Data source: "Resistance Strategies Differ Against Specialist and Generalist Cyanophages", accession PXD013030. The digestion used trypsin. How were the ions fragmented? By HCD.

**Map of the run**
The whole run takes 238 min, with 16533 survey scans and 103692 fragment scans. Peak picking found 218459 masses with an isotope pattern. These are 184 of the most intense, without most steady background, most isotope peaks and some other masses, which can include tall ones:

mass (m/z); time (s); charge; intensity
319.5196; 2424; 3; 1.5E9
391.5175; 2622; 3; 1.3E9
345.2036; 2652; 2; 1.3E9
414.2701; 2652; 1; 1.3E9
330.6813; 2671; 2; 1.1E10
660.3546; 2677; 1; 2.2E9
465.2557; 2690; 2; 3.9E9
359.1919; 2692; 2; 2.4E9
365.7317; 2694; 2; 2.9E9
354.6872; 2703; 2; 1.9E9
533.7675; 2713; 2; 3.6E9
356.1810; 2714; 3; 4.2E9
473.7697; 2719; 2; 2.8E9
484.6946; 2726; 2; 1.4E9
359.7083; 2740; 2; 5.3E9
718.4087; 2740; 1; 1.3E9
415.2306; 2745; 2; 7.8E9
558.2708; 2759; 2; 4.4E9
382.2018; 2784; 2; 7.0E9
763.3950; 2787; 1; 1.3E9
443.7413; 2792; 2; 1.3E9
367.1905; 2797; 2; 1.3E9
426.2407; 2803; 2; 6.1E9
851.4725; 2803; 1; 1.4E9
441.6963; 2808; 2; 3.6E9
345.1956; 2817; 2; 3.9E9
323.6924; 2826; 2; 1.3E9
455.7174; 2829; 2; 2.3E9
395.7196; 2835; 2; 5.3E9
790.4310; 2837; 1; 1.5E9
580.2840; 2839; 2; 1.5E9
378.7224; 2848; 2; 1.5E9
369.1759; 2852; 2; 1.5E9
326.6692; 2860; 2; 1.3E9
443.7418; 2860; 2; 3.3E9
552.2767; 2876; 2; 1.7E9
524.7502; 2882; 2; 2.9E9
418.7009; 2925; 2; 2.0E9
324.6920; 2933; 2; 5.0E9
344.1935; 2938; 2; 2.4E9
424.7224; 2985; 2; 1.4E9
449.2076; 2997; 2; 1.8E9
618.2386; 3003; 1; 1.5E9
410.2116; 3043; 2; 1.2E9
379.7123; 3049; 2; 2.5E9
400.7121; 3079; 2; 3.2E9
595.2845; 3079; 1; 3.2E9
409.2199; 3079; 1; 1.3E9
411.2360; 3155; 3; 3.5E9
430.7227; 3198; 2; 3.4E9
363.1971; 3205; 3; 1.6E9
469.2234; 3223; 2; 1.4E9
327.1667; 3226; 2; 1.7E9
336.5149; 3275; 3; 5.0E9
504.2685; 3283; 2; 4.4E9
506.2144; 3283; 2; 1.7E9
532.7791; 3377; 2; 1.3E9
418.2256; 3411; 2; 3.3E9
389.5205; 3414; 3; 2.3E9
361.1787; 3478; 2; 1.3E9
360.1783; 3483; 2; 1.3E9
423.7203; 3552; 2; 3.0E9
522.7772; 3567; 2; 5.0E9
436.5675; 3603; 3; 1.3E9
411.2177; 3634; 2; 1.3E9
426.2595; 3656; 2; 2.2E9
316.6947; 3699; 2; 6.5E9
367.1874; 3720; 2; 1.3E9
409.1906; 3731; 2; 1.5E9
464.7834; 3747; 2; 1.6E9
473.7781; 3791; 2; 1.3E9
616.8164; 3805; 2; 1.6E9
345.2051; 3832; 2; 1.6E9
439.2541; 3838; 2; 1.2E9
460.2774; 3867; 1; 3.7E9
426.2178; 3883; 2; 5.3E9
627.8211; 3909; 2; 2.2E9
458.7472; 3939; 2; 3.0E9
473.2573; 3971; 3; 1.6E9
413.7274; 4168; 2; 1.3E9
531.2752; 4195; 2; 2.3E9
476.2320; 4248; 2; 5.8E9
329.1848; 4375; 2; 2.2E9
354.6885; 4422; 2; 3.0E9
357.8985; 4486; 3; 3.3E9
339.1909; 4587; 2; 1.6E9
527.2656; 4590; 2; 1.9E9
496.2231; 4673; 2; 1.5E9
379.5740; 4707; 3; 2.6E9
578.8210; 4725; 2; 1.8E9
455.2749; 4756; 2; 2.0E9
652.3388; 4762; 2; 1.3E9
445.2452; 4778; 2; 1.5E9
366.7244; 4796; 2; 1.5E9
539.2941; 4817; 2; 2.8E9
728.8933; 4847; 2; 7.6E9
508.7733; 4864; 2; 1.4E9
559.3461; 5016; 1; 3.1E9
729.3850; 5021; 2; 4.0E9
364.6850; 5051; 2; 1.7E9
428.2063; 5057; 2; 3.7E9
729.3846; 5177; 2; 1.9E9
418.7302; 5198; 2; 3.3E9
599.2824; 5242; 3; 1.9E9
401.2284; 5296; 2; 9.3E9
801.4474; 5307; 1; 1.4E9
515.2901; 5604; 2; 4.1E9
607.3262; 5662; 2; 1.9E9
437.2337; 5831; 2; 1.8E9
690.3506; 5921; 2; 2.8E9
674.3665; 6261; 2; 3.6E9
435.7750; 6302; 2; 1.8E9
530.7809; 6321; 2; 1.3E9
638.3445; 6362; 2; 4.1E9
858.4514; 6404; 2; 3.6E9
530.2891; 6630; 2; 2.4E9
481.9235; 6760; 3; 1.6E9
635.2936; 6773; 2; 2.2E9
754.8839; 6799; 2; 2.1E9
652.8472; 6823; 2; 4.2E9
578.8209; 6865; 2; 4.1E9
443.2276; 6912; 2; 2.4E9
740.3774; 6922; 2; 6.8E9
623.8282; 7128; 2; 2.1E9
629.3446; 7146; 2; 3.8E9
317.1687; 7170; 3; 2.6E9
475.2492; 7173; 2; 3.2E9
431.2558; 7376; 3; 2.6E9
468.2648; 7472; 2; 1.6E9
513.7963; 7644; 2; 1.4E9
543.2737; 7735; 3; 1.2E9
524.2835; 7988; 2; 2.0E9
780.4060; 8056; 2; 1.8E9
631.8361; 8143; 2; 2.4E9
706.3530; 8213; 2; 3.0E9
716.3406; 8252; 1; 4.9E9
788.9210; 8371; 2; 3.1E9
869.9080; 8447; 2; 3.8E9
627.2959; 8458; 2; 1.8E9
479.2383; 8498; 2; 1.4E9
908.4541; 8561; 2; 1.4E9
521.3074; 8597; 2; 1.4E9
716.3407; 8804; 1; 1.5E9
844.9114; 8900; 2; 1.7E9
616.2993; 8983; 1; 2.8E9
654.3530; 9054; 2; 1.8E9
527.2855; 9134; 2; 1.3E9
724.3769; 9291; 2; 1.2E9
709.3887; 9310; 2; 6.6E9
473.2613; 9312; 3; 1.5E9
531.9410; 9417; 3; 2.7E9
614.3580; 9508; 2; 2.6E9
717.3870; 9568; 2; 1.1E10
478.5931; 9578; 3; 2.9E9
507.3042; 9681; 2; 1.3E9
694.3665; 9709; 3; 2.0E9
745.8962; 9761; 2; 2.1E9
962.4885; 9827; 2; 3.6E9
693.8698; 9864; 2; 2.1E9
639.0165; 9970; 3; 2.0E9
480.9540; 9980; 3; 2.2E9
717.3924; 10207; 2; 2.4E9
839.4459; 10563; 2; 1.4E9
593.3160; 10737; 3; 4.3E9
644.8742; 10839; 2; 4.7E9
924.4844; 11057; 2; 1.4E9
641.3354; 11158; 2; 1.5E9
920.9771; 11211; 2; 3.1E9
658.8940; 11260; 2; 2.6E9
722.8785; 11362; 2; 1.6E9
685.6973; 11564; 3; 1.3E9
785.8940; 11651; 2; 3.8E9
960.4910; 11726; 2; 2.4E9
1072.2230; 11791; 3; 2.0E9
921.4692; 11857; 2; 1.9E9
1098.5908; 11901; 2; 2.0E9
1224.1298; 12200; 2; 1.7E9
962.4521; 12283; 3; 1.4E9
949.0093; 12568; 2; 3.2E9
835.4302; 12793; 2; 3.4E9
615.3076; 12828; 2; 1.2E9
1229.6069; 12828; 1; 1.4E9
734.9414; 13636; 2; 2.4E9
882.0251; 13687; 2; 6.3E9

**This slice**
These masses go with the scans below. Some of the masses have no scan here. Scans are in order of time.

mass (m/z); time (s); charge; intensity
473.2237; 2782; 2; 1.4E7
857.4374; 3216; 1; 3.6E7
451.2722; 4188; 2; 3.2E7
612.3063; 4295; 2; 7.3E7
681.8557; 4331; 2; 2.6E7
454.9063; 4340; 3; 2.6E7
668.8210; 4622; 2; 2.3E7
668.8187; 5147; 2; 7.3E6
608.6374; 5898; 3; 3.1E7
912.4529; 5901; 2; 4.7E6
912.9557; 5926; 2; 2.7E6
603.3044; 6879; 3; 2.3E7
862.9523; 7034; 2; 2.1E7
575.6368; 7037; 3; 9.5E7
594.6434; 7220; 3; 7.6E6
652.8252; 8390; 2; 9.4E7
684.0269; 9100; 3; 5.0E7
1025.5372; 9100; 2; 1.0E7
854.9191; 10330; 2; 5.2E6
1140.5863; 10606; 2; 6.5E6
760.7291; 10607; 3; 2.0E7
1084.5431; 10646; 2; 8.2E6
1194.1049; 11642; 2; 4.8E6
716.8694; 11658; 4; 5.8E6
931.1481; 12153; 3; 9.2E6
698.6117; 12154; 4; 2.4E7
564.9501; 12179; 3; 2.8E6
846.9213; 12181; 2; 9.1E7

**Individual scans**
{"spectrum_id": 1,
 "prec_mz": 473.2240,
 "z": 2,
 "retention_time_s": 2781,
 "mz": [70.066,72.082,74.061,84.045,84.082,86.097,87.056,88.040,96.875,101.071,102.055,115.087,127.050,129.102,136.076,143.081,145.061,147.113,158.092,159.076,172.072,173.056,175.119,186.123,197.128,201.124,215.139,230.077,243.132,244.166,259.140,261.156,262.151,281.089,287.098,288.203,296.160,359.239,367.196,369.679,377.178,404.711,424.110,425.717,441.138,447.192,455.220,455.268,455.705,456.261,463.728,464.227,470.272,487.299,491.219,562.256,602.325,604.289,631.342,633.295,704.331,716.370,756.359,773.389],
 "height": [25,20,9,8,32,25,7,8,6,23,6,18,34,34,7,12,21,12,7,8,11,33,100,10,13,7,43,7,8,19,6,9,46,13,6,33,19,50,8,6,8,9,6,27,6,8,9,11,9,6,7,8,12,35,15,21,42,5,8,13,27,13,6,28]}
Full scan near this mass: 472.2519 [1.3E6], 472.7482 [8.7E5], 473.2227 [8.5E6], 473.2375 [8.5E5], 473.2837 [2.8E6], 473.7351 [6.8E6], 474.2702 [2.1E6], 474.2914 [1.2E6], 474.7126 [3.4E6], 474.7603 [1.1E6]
Assigned peaks:
ion	m/z
y1+	175.12
y2+	288.20
y3+	359.24
y4+	487.30
y5+	602.33
y6+	716.37
y7+	773.39
b2+	173.06
b3+	230.08
y1-NH3+	158.09
y4-NH3+	470.27
y7-NH3+	756.36
b5-H2O+	441.14
a2+	145.06
internal DGN	287.10
immonium Q-NH3	84.05
immonium L/I	86.10
immonium N	87.06
immonium D	88.04
immonium Q	101.07
Proposed sequence: GDGNDQAIR (confidence 0.99)

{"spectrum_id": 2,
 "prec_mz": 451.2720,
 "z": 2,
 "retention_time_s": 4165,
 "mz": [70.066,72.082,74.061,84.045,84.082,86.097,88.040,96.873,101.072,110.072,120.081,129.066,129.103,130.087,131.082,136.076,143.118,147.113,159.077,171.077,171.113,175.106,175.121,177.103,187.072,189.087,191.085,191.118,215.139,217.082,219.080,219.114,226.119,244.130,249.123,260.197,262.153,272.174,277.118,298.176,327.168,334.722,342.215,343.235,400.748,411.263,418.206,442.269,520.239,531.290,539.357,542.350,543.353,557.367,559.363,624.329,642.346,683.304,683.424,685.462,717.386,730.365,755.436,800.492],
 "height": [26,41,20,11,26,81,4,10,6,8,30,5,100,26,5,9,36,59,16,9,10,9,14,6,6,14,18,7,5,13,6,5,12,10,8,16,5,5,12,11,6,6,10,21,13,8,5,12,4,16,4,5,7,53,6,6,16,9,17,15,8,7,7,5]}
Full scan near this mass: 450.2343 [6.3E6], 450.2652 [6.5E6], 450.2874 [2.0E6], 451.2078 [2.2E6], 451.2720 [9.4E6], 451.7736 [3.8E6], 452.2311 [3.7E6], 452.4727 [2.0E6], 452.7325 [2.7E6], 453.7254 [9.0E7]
Assigned peaks:
ion	m/z
y1+	147.11
y2+	260.20
y5+	557.37
y6+	685.46
y6++	343.24
y7+	800.49
y7++	400.75
b2+	217.08
b6+	642.35
b7+	755.44
y1-H2O+	129.10
y1-NH3+	130.09
y5-H2O+	539.36
y6-NH3++	334.72
b3-H2O+	327.17
a1+	74.06
a2+	189.09
precursor-H2O++	442.27
internal DK	244.13
internal PSI	298.18
internal PSII	411.26
immonium P	70.07
immonium K-NH3	84.08
immonium L/I	86.10
immonium D	88.04
Proposed sequence: TDKPSIIK (confidence 0.98)

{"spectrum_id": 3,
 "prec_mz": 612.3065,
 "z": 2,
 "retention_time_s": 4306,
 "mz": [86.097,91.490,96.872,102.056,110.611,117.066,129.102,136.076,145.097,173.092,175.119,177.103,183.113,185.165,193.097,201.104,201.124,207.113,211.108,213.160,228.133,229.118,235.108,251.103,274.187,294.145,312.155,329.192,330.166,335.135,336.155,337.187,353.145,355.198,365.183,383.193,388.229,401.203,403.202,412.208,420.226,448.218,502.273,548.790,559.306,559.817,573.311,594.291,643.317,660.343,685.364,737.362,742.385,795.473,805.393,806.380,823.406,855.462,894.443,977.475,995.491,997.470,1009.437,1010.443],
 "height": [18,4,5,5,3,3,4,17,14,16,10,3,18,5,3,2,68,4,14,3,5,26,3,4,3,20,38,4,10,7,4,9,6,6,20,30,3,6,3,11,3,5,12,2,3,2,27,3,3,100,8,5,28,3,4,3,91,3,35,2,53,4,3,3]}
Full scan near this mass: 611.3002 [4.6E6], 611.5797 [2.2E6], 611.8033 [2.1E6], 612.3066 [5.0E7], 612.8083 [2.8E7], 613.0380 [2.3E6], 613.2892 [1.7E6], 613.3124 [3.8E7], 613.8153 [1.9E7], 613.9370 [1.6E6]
Assigned peaks:
ion	m/z
y1+	175.12
y2+	274.19
y3+	388.23
y4+	502.27
y5+	573.31
y6+	660.34
y7+	823.41
y7++	412.21
y8+	894.44
y9+	995.49
b2+	229.12
b3+	330.17
b4+	401.20
y6-NH3+	643.32
y7-H2O+	805.39
y7-NH3+	806.38
y7-H2O++	403.20
y9-H2O+	977.48
b2-H2O+	211.11
b3-H2O+	312.16
b4-H2O+	383.19
a1+	102.06
a2+	201.12
internal TA-CO	145.10
internal TA	173.09
internal AY-CO	207.11
internal AY	235.11
internal YS	251.10
internal TAY	336.16
immonium Y	136.08
Proposed sequence: EVTAYSANNVR (confidence 0.99)

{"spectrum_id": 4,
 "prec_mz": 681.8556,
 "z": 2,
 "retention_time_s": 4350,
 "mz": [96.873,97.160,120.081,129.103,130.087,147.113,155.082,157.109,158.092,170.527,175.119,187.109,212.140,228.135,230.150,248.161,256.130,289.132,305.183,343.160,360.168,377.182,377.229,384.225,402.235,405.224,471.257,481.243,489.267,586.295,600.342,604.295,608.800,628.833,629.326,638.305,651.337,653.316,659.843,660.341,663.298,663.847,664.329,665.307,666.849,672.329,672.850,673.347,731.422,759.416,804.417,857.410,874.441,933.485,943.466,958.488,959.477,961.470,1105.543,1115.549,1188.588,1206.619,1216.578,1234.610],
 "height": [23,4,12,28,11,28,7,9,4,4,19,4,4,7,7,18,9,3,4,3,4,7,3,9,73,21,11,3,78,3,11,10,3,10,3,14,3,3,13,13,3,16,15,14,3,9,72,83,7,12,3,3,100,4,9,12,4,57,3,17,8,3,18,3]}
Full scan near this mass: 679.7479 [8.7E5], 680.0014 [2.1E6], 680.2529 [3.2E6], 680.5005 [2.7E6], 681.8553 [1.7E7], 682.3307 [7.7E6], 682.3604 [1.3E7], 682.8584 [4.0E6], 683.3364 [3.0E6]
Assigned peaks:
ion	m/z
y1+	147.11
y2+	248.16
y3+	305.18
y4+	402.24
y5+	489.27
y6+	604.30
y8+	804.42
y10+	958.49
y11+	1105.54
b3+	405.22
b6+	660.34
b7+	759.42
b8+	874.44
b9+	961.47
b9++	481.24
b11+	1115.55
b12++	608.80
y1-H2O+	129.10
y1-NH3+	130.09
y2-H2O+	230.15
y4-H2O+	384.23
y5-H2O+	471.26
y12-H2O+	1188.59
b8-NH3+	857.41
b9-H2O+	943.47
a3+	377.23
a7+	731.42
a9+	933.49
precursor-H2O++	672.85
precursor-NH3++	673.35
internal PG	155.08
internal PGT	256.13
internal SPGT	343.16
immonium F	120.08
Proposed sequence: RTFPGTVDSPGTK (confidence 0.99)

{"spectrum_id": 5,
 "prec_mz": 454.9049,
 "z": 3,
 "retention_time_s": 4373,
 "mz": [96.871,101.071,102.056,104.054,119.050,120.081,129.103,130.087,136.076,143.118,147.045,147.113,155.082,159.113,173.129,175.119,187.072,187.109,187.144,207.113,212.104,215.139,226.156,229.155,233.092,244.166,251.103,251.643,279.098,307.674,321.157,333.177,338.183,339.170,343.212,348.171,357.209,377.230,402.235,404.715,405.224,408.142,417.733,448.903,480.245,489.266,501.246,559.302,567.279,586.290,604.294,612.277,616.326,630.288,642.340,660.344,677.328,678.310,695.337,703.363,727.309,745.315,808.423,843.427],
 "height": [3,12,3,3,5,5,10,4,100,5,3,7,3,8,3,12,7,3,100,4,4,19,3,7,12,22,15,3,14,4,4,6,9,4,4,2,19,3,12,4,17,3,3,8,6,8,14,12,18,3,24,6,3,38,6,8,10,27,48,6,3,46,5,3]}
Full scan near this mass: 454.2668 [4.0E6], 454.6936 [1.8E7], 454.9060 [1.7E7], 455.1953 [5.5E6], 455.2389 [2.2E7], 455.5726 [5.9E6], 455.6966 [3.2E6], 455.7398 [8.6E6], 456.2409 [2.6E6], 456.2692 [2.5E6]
The same neutral mass as scan 4, at another charge and at about the same time. The peaks in common include that scan's b3+, b6+, y1+, y4+, y5+ and y6+.
Assigned peaks:
ion	m/z
y1+	147.11
y4+	402.24
y5+	489.27
y6+	604.29
y7+	703.36
b3+	405.22
b4++	251.64
b5+	559.30
b6+	660.34
y1-H2O+	129.10
y1-NH3+	130.09
y6-H2O+	586.29
y9-H2O+	843.43
b6-H2O+	642.34
a3+	377.23
precursor-H2O+++	448.90
immonium F	120.08
Proposed sequence: RTFPGTVDSPGTK (confidence 0.99)

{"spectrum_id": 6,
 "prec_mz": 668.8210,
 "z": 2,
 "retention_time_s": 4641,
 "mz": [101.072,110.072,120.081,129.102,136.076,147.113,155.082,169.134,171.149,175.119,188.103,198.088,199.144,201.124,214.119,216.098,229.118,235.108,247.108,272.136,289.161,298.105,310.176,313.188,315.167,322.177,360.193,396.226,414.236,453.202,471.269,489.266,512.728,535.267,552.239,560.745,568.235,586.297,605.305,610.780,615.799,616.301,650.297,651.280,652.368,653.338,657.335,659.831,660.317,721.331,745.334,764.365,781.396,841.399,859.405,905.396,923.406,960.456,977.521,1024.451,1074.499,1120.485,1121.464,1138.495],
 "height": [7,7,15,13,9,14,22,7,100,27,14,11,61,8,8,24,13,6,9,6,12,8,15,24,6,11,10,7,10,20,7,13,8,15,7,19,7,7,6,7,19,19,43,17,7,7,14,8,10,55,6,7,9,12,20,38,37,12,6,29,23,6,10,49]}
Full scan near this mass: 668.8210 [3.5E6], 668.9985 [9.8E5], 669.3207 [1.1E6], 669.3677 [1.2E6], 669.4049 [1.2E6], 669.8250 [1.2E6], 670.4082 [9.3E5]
Assigned peaks:
ion	m/z
y1+	175.12
y2+	289.16
y4+	535.27
y5+	650.30
y6+	721.33
y7+	923.41
y8+	1024.45
y8++	512.73
y9+	1138.50
b2+	199.14
b3+	313.19
b4+	414.24
y2-NH3+	272.14
y4-CH4SO+	471.27
y5-CH4SO+	586.30
y6-CH4SO+	657.34
y7-CH4SO+	859.41
y7-H2O+	905.40
y7-H2O++	453.20
y8-CH4SO+	960.46
y9-CH4SO+	1074.50
y9-H2O+	1120.49
y9-NH3+	1121.46
y9-H2O++	560.75
b4-H2O+	396.23
a2+	171.15
internal NT-CO	188.10
internal NT-H2O	198.09
internal VN	214.12
internal NT	216.10
internal VNT	315.17
Proposed sequence: VVNTW(+15.99)ADM(+15.99)VNR (confidence 0.90)

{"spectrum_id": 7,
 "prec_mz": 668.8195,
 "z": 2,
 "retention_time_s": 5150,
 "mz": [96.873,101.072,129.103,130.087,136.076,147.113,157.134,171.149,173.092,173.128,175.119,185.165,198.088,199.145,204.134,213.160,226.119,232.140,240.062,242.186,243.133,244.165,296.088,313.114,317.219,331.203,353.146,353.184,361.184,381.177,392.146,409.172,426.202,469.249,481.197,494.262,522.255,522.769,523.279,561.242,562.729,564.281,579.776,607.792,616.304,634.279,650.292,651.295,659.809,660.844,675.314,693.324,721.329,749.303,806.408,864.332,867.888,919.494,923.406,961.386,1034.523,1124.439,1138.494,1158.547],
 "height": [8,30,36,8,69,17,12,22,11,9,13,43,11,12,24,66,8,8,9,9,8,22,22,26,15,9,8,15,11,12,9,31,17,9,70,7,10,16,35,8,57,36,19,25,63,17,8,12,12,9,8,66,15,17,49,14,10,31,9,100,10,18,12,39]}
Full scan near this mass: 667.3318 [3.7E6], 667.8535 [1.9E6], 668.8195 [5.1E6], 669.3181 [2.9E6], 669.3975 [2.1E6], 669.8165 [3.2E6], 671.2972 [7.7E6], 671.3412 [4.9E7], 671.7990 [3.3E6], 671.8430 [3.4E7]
Assigned peaks:
ion	m/z
y1+	175.12
y5+	650.29
y6+	721.33
y7+	923.41
y9+	1138.49
b2+	199.15
b5+	616.30
y9-NH3++	561.24
a2+	171.15
precursor-H2O++	659.81
Proposed sequence: VVNTW(+15.99)ADM(+15.99)VNR (confidence 0.40)

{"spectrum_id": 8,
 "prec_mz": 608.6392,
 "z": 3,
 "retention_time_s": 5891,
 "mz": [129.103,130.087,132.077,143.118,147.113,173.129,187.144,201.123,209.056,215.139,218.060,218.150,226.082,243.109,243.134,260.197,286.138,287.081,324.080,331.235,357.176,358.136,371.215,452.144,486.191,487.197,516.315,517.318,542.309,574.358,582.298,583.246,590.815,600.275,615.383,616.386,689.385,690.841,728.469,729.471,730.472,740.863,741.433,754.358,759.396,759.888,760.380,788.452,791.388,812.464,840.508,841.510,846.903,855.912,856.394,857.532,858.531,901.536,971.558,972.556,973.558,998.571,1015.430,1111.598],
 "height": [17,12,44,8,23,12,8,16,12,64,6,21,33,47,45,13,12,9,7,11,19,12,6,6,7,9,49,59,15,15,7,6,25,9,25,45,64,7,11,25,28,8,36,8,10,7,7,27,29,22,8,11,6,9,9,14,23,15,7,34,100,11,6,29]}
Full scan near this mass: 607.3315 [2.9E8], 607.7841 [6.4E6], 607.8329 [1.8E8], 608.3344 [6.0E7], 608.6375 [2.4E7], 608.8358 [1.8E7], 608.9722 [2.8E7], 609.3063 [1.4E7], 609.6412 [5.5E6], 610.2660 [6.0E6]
Assigned peaks:
ion	m/z
y1+	147.11
y2+	260.20
y5+	574.36
y6+	689.39
y7+	788.45
y8+	901.54
y13++	740.86
y14++	791.39
y15++	855.91
b2+	243.13
y1-H2O+	129.10
y1-NH3+	130.09
y15-H2O++	846.90
a2+	215.14
Proposed sequence: IETTDDTM(+15.99)LVN(+0.98)GKEIK (confidence 0.99)

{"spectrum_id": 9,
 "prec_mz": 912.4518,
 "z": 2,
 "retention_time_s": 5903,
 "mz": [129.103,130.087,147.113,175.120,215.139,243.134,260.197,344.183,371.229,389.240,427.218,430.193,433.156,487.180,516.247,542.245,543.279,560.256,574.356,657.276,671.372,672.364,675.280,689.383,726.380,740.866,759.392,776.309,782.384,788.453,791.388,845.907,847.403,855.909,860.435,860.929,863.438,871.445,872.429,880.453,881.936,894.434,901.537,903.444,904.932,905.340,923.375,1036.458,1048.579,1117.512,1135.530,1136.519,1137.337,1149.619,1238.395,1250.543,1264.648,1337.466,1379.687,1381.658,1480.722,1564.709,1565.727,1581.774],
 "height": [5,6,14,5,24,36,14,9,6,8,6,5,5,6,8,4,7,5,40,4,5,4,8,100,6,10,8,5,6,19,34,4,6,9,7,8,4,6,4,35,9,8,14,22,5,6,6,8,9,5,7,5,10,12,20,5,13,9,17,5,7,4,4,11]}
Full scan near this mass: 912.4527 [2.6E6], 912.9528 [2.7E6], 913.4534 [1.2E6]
Same neutral mass as scan 8, at another charge and at about the same time. Shared peaks include scan 8's y2+, y5+, y6+, y7+, y8+, y13++, y14++ and y15++.
Assigned peaks:
ion	m/z
y1+	147.11
y2+	260.20
y3+	389.24
y5+	574.36
y6+	689.38
y7+	788.45
y8+	901.54
y9+	1048.58
y10+	1149.62
y11+	1264.65
y12+	1379.69
y13+	1480.72
y13++	740.87
y14+	1581.77
y14++	791.39
y15++	855.91
b2+	243.13
b3+	344.18
b5+	560.26
b6+	675.28
b8+	923.38
b9+	1036.46
b10+	1135.53
b11+	1250.54
b14+	1564.71
y1-H2O+	129.10
y1-NH3+	130.09
y3-H2O+	371.23
y6-H2O+	671.37
y6-NH3+	672.36
y14-CH4SO++	759.39
y14-H2O++	782.38
y15-NH3++	847.40
b4-H2O+	427.22
b5-H2O+	542.25
b6-H2O+	657.28
b10-H2O+	1117.51
a2+	215.14
precursor-CH4SO++	880.45
precursor-H2O++	903.44
internal N(+0.98)GKE	430.19
internal TTDD	433.16
Proposed sequence: IETTDDTM(+15.99)LVN(+0.98)GKEIK (confidence 0.99)

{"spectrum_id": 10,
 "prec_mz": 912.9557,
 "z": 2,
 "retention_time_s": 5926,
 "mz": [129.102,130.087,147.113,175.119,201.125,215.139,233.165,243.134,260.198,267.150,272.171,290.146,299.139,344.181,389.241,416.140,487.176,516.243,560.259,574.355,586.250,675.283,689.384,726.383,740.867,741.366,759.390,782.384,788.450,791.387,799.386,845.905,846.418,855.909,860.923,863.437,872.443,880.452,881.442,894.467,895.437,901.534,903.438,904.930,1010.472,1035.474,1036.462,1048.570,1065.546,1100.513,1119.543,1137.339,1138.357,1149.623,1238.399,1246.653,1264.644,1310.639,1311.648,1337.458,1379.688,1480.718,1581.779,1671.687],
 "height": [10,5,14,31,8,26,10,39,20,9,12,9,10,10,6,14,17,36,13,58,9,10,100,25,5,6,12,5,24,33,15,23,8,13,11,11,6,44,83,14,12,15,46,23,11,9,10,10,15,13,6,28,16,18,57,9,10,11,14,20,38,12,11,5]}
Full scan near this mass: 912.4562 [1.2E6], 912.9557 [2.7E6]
Assigned peaks:
ion	m/z
y1+	147.11
y2+	260.20
y3+	389.24
y5+	574.36
y6+	689.38
y7+	788.45
y8+	901.53
y9+	1048.57
y10+	1149.62
y11+	1264.64
y13+	1480.72
y13++	740.87
y14+	1581.78
y14++	791.39
y15++	855.91
b2+	243.13
b3+	344.18
b5+	560.26
b6+	675.28
y1-H2O+	129.10
y1-NH3+	130.09
y14-CH4SO++	759.39
y14-H2O++	782.38
a2+	215.14
precursor-CH4SO++	880.45
precursor-H2O++	903.44
y13++ isotope	741.37
Proposed sequence: IETTDDTM(+15.99)LVN(+0.98)GKEIK picked at isotope +1 (confidence 0.90)

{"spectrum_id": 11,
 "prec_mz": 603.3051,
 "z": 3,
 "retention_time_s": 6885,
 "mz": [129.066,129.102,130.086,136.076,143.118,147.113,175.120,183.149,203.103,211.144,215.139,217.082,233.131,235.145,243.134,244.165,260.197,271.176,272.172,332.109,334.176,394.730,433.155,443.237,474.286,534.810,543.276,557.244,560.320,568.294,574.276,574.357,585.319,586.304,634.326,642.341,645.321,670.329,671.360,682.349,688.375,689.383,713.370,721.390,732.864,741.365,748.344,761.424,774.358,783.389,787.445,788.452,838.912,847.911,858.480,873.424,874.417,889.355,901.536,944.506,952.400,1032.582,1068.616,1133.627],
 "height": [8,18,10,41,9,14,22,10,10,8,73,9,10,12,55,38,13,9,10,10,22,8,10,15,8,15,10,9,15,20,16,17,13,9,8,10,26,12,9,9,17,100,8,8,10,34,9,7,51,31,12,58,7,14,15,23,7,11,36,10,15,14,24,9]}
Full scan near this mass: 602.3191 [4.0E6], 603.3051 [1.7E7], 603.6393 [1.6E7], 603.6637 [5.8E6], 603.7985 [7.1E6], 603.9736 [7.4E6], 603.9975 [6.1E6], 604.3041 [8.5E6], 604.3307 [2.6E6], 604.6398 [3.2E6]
Relative to scan 9, this peptide measures about 16.00 Da lighter. Recurring here: that scan's b2+, y1+, y2+, y5+, y6+, y7+ and y8+. Moved by the same mass, divided by the ion's charge: scan 9's y9+ to 1032.58, y10+ to 1133.63, y13++ to 732.86, y14++ to 783.39, y15++ to 847.91.
Assigned peaks:
ion	m/z
y1+	147.11
y2+	260.20
y5+	574.36
y6+	689.38
y7+	788.45
y7++	394.73
y8+	901.54
y9+	1032.58
y10+	1133.63
y12++	682.35
y13++	732.86
y14++	783.39
y15++	847.91
b2+	243.13
y1-H2O+	129.10
y1-NH3+	130.09
y15-H2O++	838.91
b8-H2O+	889.36
a2+	215.14
internal TT	203.10
internal TD	217.08
internal TDD	332.11
internal TTDD	433.16
Proposed sequence: IETTDDTMLVN(+0.98)GKEIK (confidence 0.99)

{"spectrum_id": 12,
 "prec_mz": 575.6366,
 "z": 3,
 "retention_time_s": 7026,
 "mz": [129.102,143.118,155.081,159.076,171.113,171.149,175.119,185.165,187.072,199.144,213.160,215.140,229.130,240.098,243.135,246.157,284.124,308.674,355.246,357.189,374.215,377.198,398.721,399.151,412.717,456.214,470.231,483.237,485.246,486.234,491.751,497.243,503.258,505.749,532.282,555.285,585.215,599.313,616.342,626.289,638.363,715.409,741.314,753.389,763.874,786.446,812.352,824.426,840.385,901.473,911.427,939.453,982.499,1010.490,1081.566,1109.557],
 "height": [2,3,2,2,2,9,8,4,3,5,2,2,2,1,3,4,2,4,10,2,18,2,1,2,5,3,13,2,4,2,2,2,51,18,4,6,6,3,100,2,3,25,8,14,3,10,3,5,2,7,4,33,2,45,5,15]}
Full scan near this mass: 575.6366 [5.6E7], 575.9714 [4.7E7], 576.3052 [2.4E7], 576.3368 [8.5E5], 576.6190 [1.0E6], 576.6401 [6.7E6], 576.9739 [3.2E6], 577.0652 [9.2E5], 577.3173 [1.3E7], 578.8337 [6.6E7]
Assigned peaks:
ion	m/z
y1+	175.12
y2+	246.16
y3+	374.22
y4+	503.26
y5+	616.34
y5++	308.67
y6+	715.41
y7+	786.45
y8+	901.47
b2+	199.14
b3+	355.25
b6+	638.36
b7+	753.39
b7++	377.20
b8+	824.43
b8++	412.72
b9+	939.45
b9++	470.23
b10+	1010.49
b10++	505.75
b11+	1109.56
b11++	555.29
y2-NH3+	229.13
y3-NH3+	357.19
y4-H2O+	485.25
y4-NH3+	486.23
y5-NH3+	599.31
a2+	171.15
a10+	982.50
a11+	1081.57
internal AV-CO	143.12
internal PG	155.08
internal GE-CO	159.08
internal AV	171.11
internal VL-CO	185.17
internal GE	187.07
internal VL	213.16
internal LE-CO	215.14
internal LE	243.14
internal PGE	284.12
internal PGED	399.15
internal PGEDAD	585.22
Proposed sequence: VVRPGEDADAVLEQAR (confidence 0.99)

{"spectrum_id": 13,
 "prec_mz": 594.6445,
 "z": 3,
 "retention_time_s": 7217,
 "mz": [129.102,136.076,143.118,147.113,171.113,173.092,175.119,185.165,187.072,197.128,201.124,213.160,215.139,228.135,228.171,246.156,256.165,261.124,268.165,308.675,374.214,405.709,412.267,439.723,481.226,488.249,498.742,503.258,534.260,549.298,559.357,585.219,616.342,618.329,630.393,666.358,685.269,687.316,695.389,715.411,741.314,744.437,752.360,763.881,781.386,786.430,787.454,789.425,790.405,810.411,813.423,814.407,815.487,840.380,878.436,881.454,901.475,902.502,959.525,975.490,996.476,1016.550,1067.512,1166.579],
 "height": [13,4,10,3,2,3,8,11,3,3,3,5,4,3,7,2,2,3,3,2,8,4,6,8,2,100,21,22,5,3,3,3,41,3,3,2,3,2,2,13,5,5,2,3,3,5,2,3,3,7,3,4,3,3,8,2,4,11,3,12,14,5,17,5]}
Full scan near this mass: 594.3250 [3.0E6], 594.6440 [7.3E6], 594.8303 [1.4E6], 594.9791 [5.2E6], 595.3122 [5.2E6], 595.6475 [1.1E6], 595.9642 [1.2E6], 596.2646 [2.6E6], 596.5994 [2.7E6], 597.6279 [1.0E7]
Compared with scan 12, the neutral mass is about 57.02 Da heavier. Shared peaks include that scan's y1+, y2+, y3+, y4+, y5+, y5++, y6+ and y8+. Moved by the same mass, divided by the ion's charge: that scan's b2+ to 256.17, b3+ to 412.27, b6+ to 695.39, b7+ to 810.41, b7++ to 405.71.
Assigned peaks:
ion	m/z
y1+	175.12
y2+	246.16
y3+	374.21
y4+	503.26
y5+	616.34
y5++	308.68
y6+	715.41
y8+	901.48
y14++	763.88
y15++	813.42
b2+	256.17
b3+	412.27
b6+	695.39
b7+	810.41
b7++	405.71
b8+	881.45
b9+	996.48
b9++	498.74
b10+	1067.51
b10++	534.26
b11+	1166.58
a1+	129.10
a2+	228.17
internal AV-CO	143.12
internal AV	171.11
internal VL-CO	185.17
internal GE	187.07
internal VL	213.16
internal PGEDAD	585.22
Proposed sequence: (+57.02)-VVRPGEDADAVLEQAR (confidence 0.80)

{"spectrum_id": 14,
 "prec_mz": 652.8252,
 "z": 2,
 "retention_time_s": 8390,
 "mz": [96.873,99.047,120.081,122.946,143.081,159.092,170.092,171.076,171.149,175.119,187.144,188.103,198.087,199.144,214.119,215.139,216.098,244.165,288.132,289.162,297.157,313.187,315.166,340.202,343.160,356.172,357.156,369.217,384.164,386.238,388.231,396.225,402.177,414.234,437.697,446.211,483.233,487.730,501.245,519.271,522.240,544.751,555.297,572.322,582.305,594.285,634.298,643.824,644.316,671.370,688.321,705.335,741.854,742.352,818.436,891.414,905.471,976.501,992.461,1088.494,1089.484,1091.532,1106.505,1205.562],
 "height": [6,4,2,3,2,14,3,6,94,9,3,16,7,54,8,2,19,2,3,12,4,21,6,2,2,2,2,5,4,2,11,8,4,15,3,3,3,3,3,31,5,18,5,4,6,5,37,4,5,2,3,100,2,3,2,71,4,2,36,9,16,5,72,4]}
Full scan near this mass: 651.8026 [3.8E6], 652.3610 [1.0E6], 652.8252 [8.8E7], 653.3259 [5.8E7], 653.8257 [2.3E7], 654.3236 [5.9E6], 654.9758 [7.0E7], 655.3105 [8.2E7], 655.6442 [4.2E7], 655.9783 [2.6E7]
Compared with scan 6, this peptide measures about 31.99 Da lighter. The peaks in common include that scan's b2+, b3+, b4+, y1+ and y2+. Moved by the same mass: that scan's y7+ to 891.41, y8+ to 992.46, y9+ to 1106.51.
Assigned peaks:
ion	m/z
y1+	175.12
y2+	289.16
y3+	388.23
y4+	519.27
y5+	634.30
y6+	705.34
y7+	891.41
y7++	446.21
y8+	992.46
y9+	1106.51
b2+	199.14
b3+	313.19
b4+	414.23
y7-NH3++	437.70
y8-H2O++	487.73
y9-H2O+	1088.49
y9-NH3+	1089.48
y9-H2O++	544.75
y10-H2O++	594.29
b4-H2O+	396.23
b5-H2O+	582.31
a2+	171.15
a4+	386.24
precursor-H2O++	643.82
precursor-NH3++	644.32
internal NT-CO	188.10
internal NT-H2O	198.09
internal VN	214.12
internal NT	216.10
internal TW	288.13
internal VNT-H2O	297.16
internal VNT	315.17
internal NTW-H2O	384.16
internal NTW	402.18
internal VNTW	501.25
immonium W	159.09
Proposed sequence: VVNTWADMVNR (confidence 0.99)

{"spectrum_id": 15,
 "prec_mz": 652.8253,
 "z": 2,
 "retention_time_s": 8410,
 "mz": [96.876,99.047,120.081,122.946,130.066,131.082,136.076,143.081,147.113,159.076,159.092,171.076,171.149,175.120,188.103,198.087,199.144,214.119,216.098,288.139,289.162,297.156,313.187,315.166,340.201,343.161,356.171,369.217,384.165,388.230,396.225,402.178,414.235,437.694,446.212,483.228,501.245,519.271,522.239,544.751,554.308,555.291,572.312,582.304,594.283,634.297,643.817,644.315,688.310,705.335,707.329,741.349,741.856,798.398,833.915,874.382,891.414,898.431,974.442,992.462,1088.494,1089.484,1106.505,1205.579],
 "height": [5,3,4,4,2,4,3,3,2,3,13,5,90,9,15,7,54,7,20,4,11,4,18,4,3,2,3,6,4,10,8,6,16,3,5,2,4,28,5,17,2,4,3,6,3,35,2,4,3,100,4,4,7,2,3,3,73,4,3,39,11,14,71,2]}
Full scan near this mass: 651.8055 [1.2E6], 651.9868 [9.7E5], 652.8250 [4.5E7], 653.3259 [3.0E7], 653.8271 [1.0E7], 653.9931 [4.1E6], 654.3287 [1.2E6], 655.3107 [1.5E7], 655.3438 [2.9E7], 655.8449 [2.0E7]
Same precursor as scan 14 and at about the same time. Recurring here: scan 14's y3+, y4+, y5+, y6+, y7+, y7++, y8+ and y9+.
Assigned peaks:
ion	m/z
y1+	175.12
y2+	289.16
y3+	388.23
y4+	519.27
y5+	634.30
y6+	705.34
y7+	891.41
y7++	446.21
y8+	992.46
y9+	1106.51
y10+	1205.58
b2+	199.14
b3+	313.19
b4+	414.24
y6-NH3+	688.31
y7-NH3+	874.38
y7-NH3++	437.69
y8-H2O+	974.44
y9-H2O+	1088.49
y9-NH3+	1089.48
y9-H2O++	544.75
y10-H2O++	594.28
b4-H2O+	396.23
b5-H2O+	582.30
a2+	171.15
precursor-H2O++	643.82
precursor-NH3++	644.32
internal NT-CO	188.10
internal NT-H2O	198.09
internal VN	214.12
internal NT	216.10
internal VNT-H2O	297.16
internal VNT	315.17
internal NTW-H2O	384.17
internal NTW	402.18
internal VNTW	501.25
immonium W	159.09
Proposed sequence: VVNTWADMVNR (confidence 0.99)

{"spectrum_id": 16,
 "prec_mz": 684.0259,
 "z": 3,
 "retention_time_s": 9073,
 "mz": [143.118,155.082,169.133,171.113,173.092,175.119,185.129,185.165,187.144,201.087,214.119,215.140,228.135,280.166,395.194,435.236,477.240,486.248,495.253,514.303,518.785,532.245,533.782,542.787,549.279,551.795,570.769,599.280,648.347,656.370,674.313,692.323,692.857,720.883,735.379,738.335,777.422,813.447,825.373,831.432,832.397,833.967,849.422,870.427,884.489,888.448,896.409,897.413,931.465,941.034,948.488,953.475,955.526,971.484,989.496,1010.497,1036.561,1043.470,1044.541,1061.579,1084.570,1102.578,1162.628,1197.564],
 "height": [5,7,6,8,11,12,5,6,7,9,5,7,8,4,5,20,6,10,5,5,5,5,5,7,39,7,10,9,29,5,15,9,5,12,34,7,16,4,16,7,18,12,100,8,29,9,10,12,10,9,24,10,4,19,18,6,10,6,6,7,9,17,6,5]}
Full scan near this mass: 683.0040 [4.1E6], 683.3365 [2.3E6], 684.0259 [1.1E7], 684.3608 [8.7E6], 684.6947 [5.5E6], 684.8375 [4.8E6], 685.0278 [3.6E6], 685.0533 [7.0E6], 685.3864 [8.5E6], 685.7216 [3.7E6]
Assigned peaks:
ion	m/z
y1+	175.12
y3+	435.24
y4+	549.28
y5+	648.35
y6+	735.38
y7+	849.42
y8+	948.49
y9+	1061.58
y10+	1162.63
b2+	201.09
b6+	692.32
b7++	395.19
b8+	888.45
b9+	989.50
b9++	495.25
b10+	1102.58
b10++	551.80
y7-NH3+	832.40
y8-NH3+	931.47
y9-NH3+	1044.54
b6-H2O+	674.31
b9-H2O+	971.48
b9-H2O++	486.25
b10-H2O+	1084.57
b10-H2O++	542.79
b13-H2O++	692.86
a2+	173.09
internal TL-CO	187.14
internal VN	214.12
internal TL	215.14
Proposed sequence: EAAEKYPVTLVNSVNPYR (confidence 0.99)

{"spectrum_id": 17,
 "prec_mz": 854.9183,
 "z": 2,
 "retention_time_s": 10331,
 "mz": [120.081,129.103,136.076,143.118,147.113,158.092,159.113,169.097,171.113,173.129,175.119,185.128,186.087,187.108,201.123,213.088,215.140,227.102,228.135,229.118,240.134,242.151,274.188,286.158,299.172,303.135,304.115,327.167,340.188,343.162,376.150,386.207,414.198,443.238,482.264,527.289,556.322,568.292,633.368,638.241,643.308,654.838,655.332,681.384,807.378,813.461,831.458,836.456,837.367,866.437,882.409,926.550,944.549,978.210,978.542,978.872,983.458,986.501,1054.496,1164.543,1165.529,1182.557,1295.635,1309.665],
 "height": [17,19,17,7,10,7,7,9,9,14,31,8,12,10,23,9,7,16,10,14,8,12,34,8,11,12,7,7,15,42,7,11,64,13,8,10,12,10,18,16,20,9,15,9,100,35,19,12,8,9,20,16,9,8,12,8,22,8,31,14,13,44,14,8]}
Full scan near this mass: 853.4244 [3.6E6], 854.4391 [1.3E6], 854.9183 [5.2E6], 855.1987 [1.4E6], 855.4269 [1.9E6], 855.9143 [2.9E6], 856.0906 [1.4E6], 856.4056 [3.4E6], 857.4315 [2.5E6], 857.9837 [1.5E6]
Assigned peaks:
ion	m/z
y1+	175.12
y2+	274.19
y7+	882.41
y8+	983.46
y9+	1054.50
y10+	1182.56
y11+	1295.64
b2+	229.12
b3+	343.16
b4+	414.20
b5+	527.29
y1-NH3+	158.09
y6-H2O+	807.38
y10-H2O+	1164.54
y10-NH3+	1165.53
b9-H2O+	866.44
a2+	201.12
internal AI	185.13
internal NA	186.09
internal LN	228.14
internal IQ	242.15
internal LNA	299.17
immonium F	120.08
Proposed sequence: DLNAIQATGW(+15.99)FSDVR (confidence 0.70)

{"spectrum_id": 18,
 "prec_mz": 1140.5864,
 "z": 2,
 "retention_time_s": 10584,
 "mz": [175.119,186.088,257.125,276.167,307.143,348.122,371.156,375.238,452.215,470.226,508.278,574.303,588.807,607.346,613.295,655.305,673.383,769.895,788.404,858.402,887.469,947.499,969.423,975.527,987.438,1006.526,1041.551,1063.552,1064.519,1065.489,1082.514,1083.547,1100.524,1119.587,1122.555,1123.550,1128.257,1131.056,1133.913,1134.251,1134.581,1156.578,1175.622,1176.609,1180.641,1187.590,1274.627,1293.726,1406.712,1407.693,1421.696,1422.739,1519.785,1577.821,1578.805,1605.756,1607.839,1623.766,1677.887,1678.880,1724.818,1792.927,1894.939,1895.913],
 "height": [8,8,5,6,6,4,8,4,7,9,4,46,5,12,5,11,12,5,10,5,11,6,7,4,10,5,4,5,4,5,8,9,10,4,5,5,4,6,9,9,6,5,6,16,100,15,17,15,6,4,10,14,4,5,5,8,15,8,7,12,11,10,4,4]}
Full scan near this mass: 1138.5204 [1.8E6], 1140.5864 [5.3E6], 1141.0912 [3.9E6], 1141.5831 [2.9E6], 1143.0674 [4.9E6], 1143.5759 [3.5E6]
Assigned peaks:
ion	m/z
y2+	307.14
y5+	574.30
y7+	788.40
y8+	887.47
y11+	1180.64
y12+	1293.73
y15+	1607.84
y16+	1678.88
y17+	1792.93
b9+	858.40
b10+	987.44
b11+	1100.52
b4-H2O+	371.16
b5-H2O+	470.23
b7-H2O+	655.31
b10-H2O+	969.42
b11-H2O+	1082.51
internal NA	186.09
internal AGQ	257.13
internal PPVVD	508.28
internal PPVVDV	607.35
Proposed sequence: ESATVNAGQELPPVVDVPGLC(+57.02)K (confidence 0.99)

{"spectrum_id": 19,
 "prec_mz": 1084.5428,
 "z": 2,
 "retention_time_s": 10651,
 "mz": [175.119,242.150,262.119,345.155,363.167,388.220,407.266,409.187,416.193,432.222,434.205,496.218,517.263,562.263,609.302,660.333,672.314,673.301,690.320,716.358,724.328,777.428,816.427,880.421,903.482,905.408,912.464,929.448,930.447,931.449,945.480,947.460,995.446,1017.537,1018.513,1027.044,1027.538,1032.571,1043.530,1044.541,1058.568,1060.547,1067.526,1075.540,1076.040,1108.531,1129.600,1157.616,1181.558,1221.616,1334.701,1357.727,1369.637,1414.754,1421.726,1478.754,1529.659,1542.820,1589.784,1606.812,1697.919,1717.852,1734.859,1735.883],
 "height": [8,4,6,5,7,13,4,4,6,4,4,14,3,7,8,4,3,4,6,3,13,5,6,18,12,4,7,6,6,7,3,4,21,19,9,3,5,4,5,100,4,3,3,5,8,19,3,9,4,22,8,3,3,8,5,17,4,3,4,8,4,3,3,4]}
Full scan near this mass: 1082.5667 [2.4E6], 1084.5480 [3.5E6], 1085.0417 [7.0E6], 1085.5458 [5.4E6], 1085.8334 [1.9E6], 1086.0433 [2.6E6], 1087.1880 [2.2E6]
Assigned peaks:
ion	m/z
y1+	175.12
y3+	409.19
y4+	496.22
y5+	609.30
y6+	724.33
y8+	880.42
y9+	995.45
y10+	1108.53
y11+	1221.62
y12+	1334.70
y13+	1421.73
y14+	1478.75
y15+	1606.81
y16+	1734.86
b2+	262.12
b3+	363.17
b4+	434.21
b5+	562.26
b6+	690.32
b9+	947.46
b10+	1060.55
y4-CH4SO+	432.22
y6-CH4SO+	660.33
y8-CH4SO+	816.43
y9-CH4SO+	931.45
y11-CH4SO+	1157.62
y13-CH4SO+	1357.73
y14-CH4SO+	1414.75
y15-CH4SO+	1542.82
y15-NH3+	1589.78
y16-NH3+	1717.85
b3-H2O+	345.16
b4-H2O+	416.19
b6-H2O+	672.31
b6-NH3+	673.30
b9-H2O+	929.45
precursor-H2O++	1075.54
b9-H2O+ isotope	930.45
precursor-H2O++ isotope	1076.04
Proposed sequence: FNTAQQGSILLDGVDISSM(+15.99)R (confidence 0.99)

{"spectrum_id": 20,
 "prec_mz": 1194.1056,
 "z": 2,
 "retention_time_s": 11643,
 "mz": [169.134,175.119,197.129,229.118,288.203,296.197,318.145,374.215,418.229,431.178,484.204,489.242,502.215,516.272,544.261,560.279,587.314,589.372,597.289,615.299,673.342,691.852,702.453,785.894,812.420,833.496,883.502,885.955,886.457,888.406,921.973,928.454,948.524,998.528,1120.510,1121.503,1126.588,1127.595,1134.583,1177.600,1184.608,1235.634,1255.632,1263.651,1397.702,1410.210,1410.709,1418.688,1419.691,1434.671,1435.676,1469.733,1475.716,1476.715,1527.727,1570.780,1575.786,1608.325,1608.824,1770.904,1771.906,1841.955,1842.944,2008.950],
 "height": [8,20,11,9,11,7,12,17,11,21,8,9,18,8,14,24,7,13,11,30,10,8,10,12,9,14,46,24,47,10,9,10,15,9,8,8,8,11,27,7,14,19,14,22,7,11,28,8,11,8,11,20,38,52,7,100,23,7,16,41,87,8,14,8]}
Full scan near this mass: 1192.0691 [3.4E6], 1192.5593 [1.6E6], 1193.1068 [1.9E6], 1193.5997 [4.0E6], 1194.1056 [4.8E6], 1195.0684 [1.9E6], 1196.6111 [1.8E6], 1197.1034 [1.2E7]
Assigned peaks:
ion	m/z
y1+	175.12
y3+	374.22
y4+	489.24
y5+	560.28
y8+	883.50
y9+	998.53
y10+	1126.59
y11+	1255.63
y12+	1418.69
y13+	1475.72
y16+	1770.90
y16++	885.96
y17+	1841.96
b4+	431.18
b5+	544.26
b6+	615.30
b6-H2O+	597.29
internal PVV	296.20
y16++ isotope	886.46
y10+ isotope	1127.60
y12+ isotope	1419.69
y13+ isotope	1476.72
y16+ isotope	1771.91
y17+ isotope	1842.94
Proposed sequence: SDLDLAPVVGYEQDPLIADQAR picked at isotope +2 (confidence 0.99)

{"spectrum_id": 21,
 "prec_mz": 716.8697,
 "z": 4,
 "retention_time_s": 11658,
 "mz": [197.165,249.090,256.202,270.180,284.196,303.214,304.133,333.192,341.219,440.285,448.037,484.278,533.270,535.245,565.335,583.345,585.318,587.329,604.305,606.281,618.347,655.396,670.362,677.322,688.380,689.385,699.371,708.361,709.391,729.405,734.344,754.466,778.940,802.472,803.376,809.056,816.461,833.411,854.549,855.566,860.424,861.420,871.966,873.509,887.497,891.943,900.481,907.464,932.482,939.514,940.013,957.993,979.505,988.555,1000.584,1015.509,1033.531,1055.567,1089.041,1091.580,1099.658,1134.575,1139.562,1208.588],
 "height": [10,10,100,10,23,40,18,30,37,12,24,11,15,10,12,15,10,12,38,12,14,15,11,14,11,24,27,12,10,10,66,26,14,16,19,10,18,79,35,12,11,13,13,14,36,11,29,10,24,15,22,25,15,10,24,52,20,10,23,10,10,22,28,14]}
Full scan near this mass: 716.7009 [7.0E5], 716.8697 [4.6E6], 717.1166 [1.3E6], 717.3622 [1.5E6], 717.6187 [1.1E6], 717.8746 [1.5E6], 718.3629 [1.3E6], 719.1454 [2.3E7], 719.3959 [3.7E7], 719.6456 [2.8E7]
Assigned peaks:
ion	m/z
y2+	303.21
y4+	533.27
y5+	604.31
y7+	816.46
y8+	887.50
y9+	1000.58
y10+	1099.66
y13++	729.41
y14++	778.94
y16++	871.97
y17++	900.48
y18++	957.99
y19++	1015.51
y20++	1089.04
y21++	1139.56
y22+++	809.06
b2+	284.20
b3+	341.22
b4+	440.29
b5+	587.33
b6+	688.38
y6-H2O+	699.37
b6-H2O+	670.36
a2+	256.20
internal M(+15.99)T	249.09
internal IGV	270.18
internal GVM(+15.99)	304.13
Proposed sequence: (+57.02)-IIGVM(+15.99)TFDDGGEVDDKVIAVLADDKR (confidence 0.40)

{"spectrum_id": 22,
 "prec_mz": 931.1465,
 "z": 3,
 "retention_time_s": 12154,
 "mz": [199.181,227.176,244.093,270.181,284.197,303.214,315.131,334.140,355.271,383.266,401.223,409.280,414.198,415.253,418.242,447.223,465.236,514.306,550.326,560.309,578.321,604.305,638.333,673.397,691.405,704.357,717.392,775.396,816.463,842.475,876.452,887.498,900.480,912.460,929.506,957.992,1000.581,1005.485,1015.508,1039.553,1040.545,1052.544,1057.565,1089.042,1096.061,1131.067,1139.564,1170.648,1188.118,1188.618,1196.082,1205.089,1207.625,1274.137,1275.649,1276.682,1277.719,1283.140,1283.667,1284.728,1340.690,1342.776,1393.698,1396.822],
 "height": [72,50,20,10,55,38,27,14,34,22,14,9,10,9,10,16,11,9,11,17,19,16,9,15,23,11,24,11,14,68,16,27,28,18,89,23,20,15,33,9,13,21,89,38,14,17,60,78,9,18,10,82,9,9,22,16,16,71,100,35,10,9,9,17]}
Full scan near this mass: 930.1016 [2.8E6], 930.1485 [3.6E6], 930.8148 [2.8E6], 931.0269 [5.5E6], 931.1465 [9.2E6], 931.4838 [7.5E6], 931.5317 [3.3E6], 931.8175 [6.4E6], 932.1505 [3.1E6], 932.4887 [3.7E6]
Assigned peaks:
ion	m/z
y2+	303.21
y3+	418.24
y5+	604.31
y6+	717.39
y7+	816.46
y8+	887.50
y9+	1000.58
y10++	550.33
y12+	1342.78
y17++	900.48
y18++	957.99
y19++	1015.51
y20++	1089.04
y21++	1139.56
y22++	1205.09
y24++	1283.14
b2+	227.18
b3+	284.20
b4+	383.27
b5+	514.31
y22-H2O++	1196.08
y24-H2O++	1274.14
a2+	199.18
a4+	355.27
internal GGE	244.09
internal IGV	270.18
internal IGVM	401.22
Proposed sequence: IIGVMTFDDGGEVDDKVIAVLADDKR (confidence 0.99)

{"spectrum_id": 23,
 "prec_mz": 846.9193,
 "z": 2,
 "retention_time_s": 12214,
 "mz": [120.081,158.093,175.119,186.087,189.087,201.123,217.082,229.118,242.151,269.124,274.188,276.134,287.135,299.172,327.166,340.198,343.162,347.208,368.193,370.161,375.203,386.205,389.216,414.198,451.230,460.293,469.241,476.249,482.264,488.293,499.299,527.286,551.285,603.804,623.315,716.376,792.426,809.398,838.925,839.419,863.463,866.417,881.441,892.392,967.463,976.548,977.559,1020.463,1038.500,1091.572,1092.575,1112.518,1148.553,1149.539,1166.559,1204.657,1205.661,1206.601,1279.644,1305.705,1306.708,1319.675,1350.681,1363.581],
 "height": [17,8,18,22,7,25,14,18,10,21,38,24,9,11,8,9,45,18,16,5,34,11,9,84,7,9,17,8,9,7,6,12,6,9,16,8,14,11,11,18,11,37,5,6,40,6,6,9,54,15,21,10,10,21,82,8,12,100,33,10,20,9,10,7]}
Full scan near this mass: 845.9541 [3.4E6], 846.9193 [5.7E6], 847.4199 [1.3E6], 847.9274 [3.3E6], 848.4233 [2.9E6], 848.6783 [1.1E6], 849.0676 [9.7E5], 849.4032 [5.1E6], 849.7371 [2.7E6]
Assigned peaks:
ion	m/z
y1+	175.12
y2+	274.19
y3+	389.22
y4+	476.25
y5+	623.32
y6+	809.40
y7+	866.42
y8+	967.46
y9+	1038.50
y10+	1166.56
y11+	1279.64
y12+	1350.68
b2+	229.12
b3+	343.16
b4+	414.20
b5+	527.29
y1-NH3+	158.09
y10-H2O+	1148.55
y10-NH3+	1149.54
a2+	201.12
a4+	386.21
internal NA	186.09
internal IQ	242.15
internal LNA	299.17
immonium F	120.08
Proposed sequence: DLNAIQATGWFSDVR (confidence 0.99)
Likely co-fragmented peptide: AGFVIPVEISVYEDR, 2+, precursor 847.44. Ions: b3+ 276.13, b4+ 375.20, y7+ 881.44, y10+ 1206.60

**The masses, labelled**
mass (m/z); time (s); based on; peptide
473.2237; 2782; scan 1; GDGNDQAIR
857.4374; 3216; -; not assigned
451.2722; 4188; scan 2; TDKPSIIK
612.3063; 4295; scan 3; EVTAYSANNVR
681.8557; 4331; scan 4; RTFPGTVDSPGTK
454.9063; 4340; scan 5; RTFPGTVDSPGTK
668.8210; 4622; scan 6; VVNTW(+15.99)ADM(+15.99)VNR
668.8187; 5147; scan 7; VVNTW(+15.99)ADM(+15.99)VNR (only a guess)
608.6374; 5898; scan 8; IETTDDTM(+15.99)LVN(+0.98)GKEIK
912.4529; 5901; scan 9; IETTDDTM(+15.99)LVN(+0.98)GKEIK
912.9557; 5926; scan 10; IETTDDTM(+15.99)LVN(+0.98)GKEIK picked at isotope +1
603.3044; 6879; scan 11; IETTDDTMLVN(+0.98)GKEIK
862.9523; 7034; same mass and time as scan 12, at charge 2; VVRPGEDADAVLEQAR
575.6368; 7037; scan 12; VVRPGEDADAVLEQAR
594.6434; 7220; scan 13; (+57.02)-VVRPGEDADAVLEQAR (uncertain)
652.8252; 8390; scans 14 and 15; VVNTWADMVNR
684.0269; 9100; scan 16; EAAEKYPVTLVNSVNPYR
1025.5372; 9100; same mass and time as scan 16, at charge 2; EAAEKYPVTLVNSVNPYR
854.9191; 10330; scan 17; DLNAIQATGW(+15.99)FSDVR (uncertain)
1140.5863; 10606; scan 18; ESATVNAGQELPPVVDVPGLC(+57.02)K
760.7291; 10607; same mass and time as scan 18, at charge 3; ESATVNAGQELPPVVDVPGLC(+57.02)K
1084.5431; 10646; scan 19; FNTAQQGSILLDGVDISSM(+15.99)R
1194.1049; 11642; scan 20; SDLDLAPVVGYEQDPLIADQAR picked at isotope +2
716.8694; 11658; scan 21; (+57.02)-IIGVM(+15.99)TFDDGGEVDDKVIAVLADDKR (only a guess)
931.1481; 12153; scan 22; IIGVMTFDDGGEVDDKVIAVLADDKR
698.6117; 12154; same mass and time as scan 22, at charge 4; IIGVMTFDDGGEVDDKVIAVLADDKR
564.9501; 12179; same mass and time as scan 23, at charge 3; DLNAIQATGWFSDVR
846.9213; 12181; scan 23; DLNAIQATGWFSDVR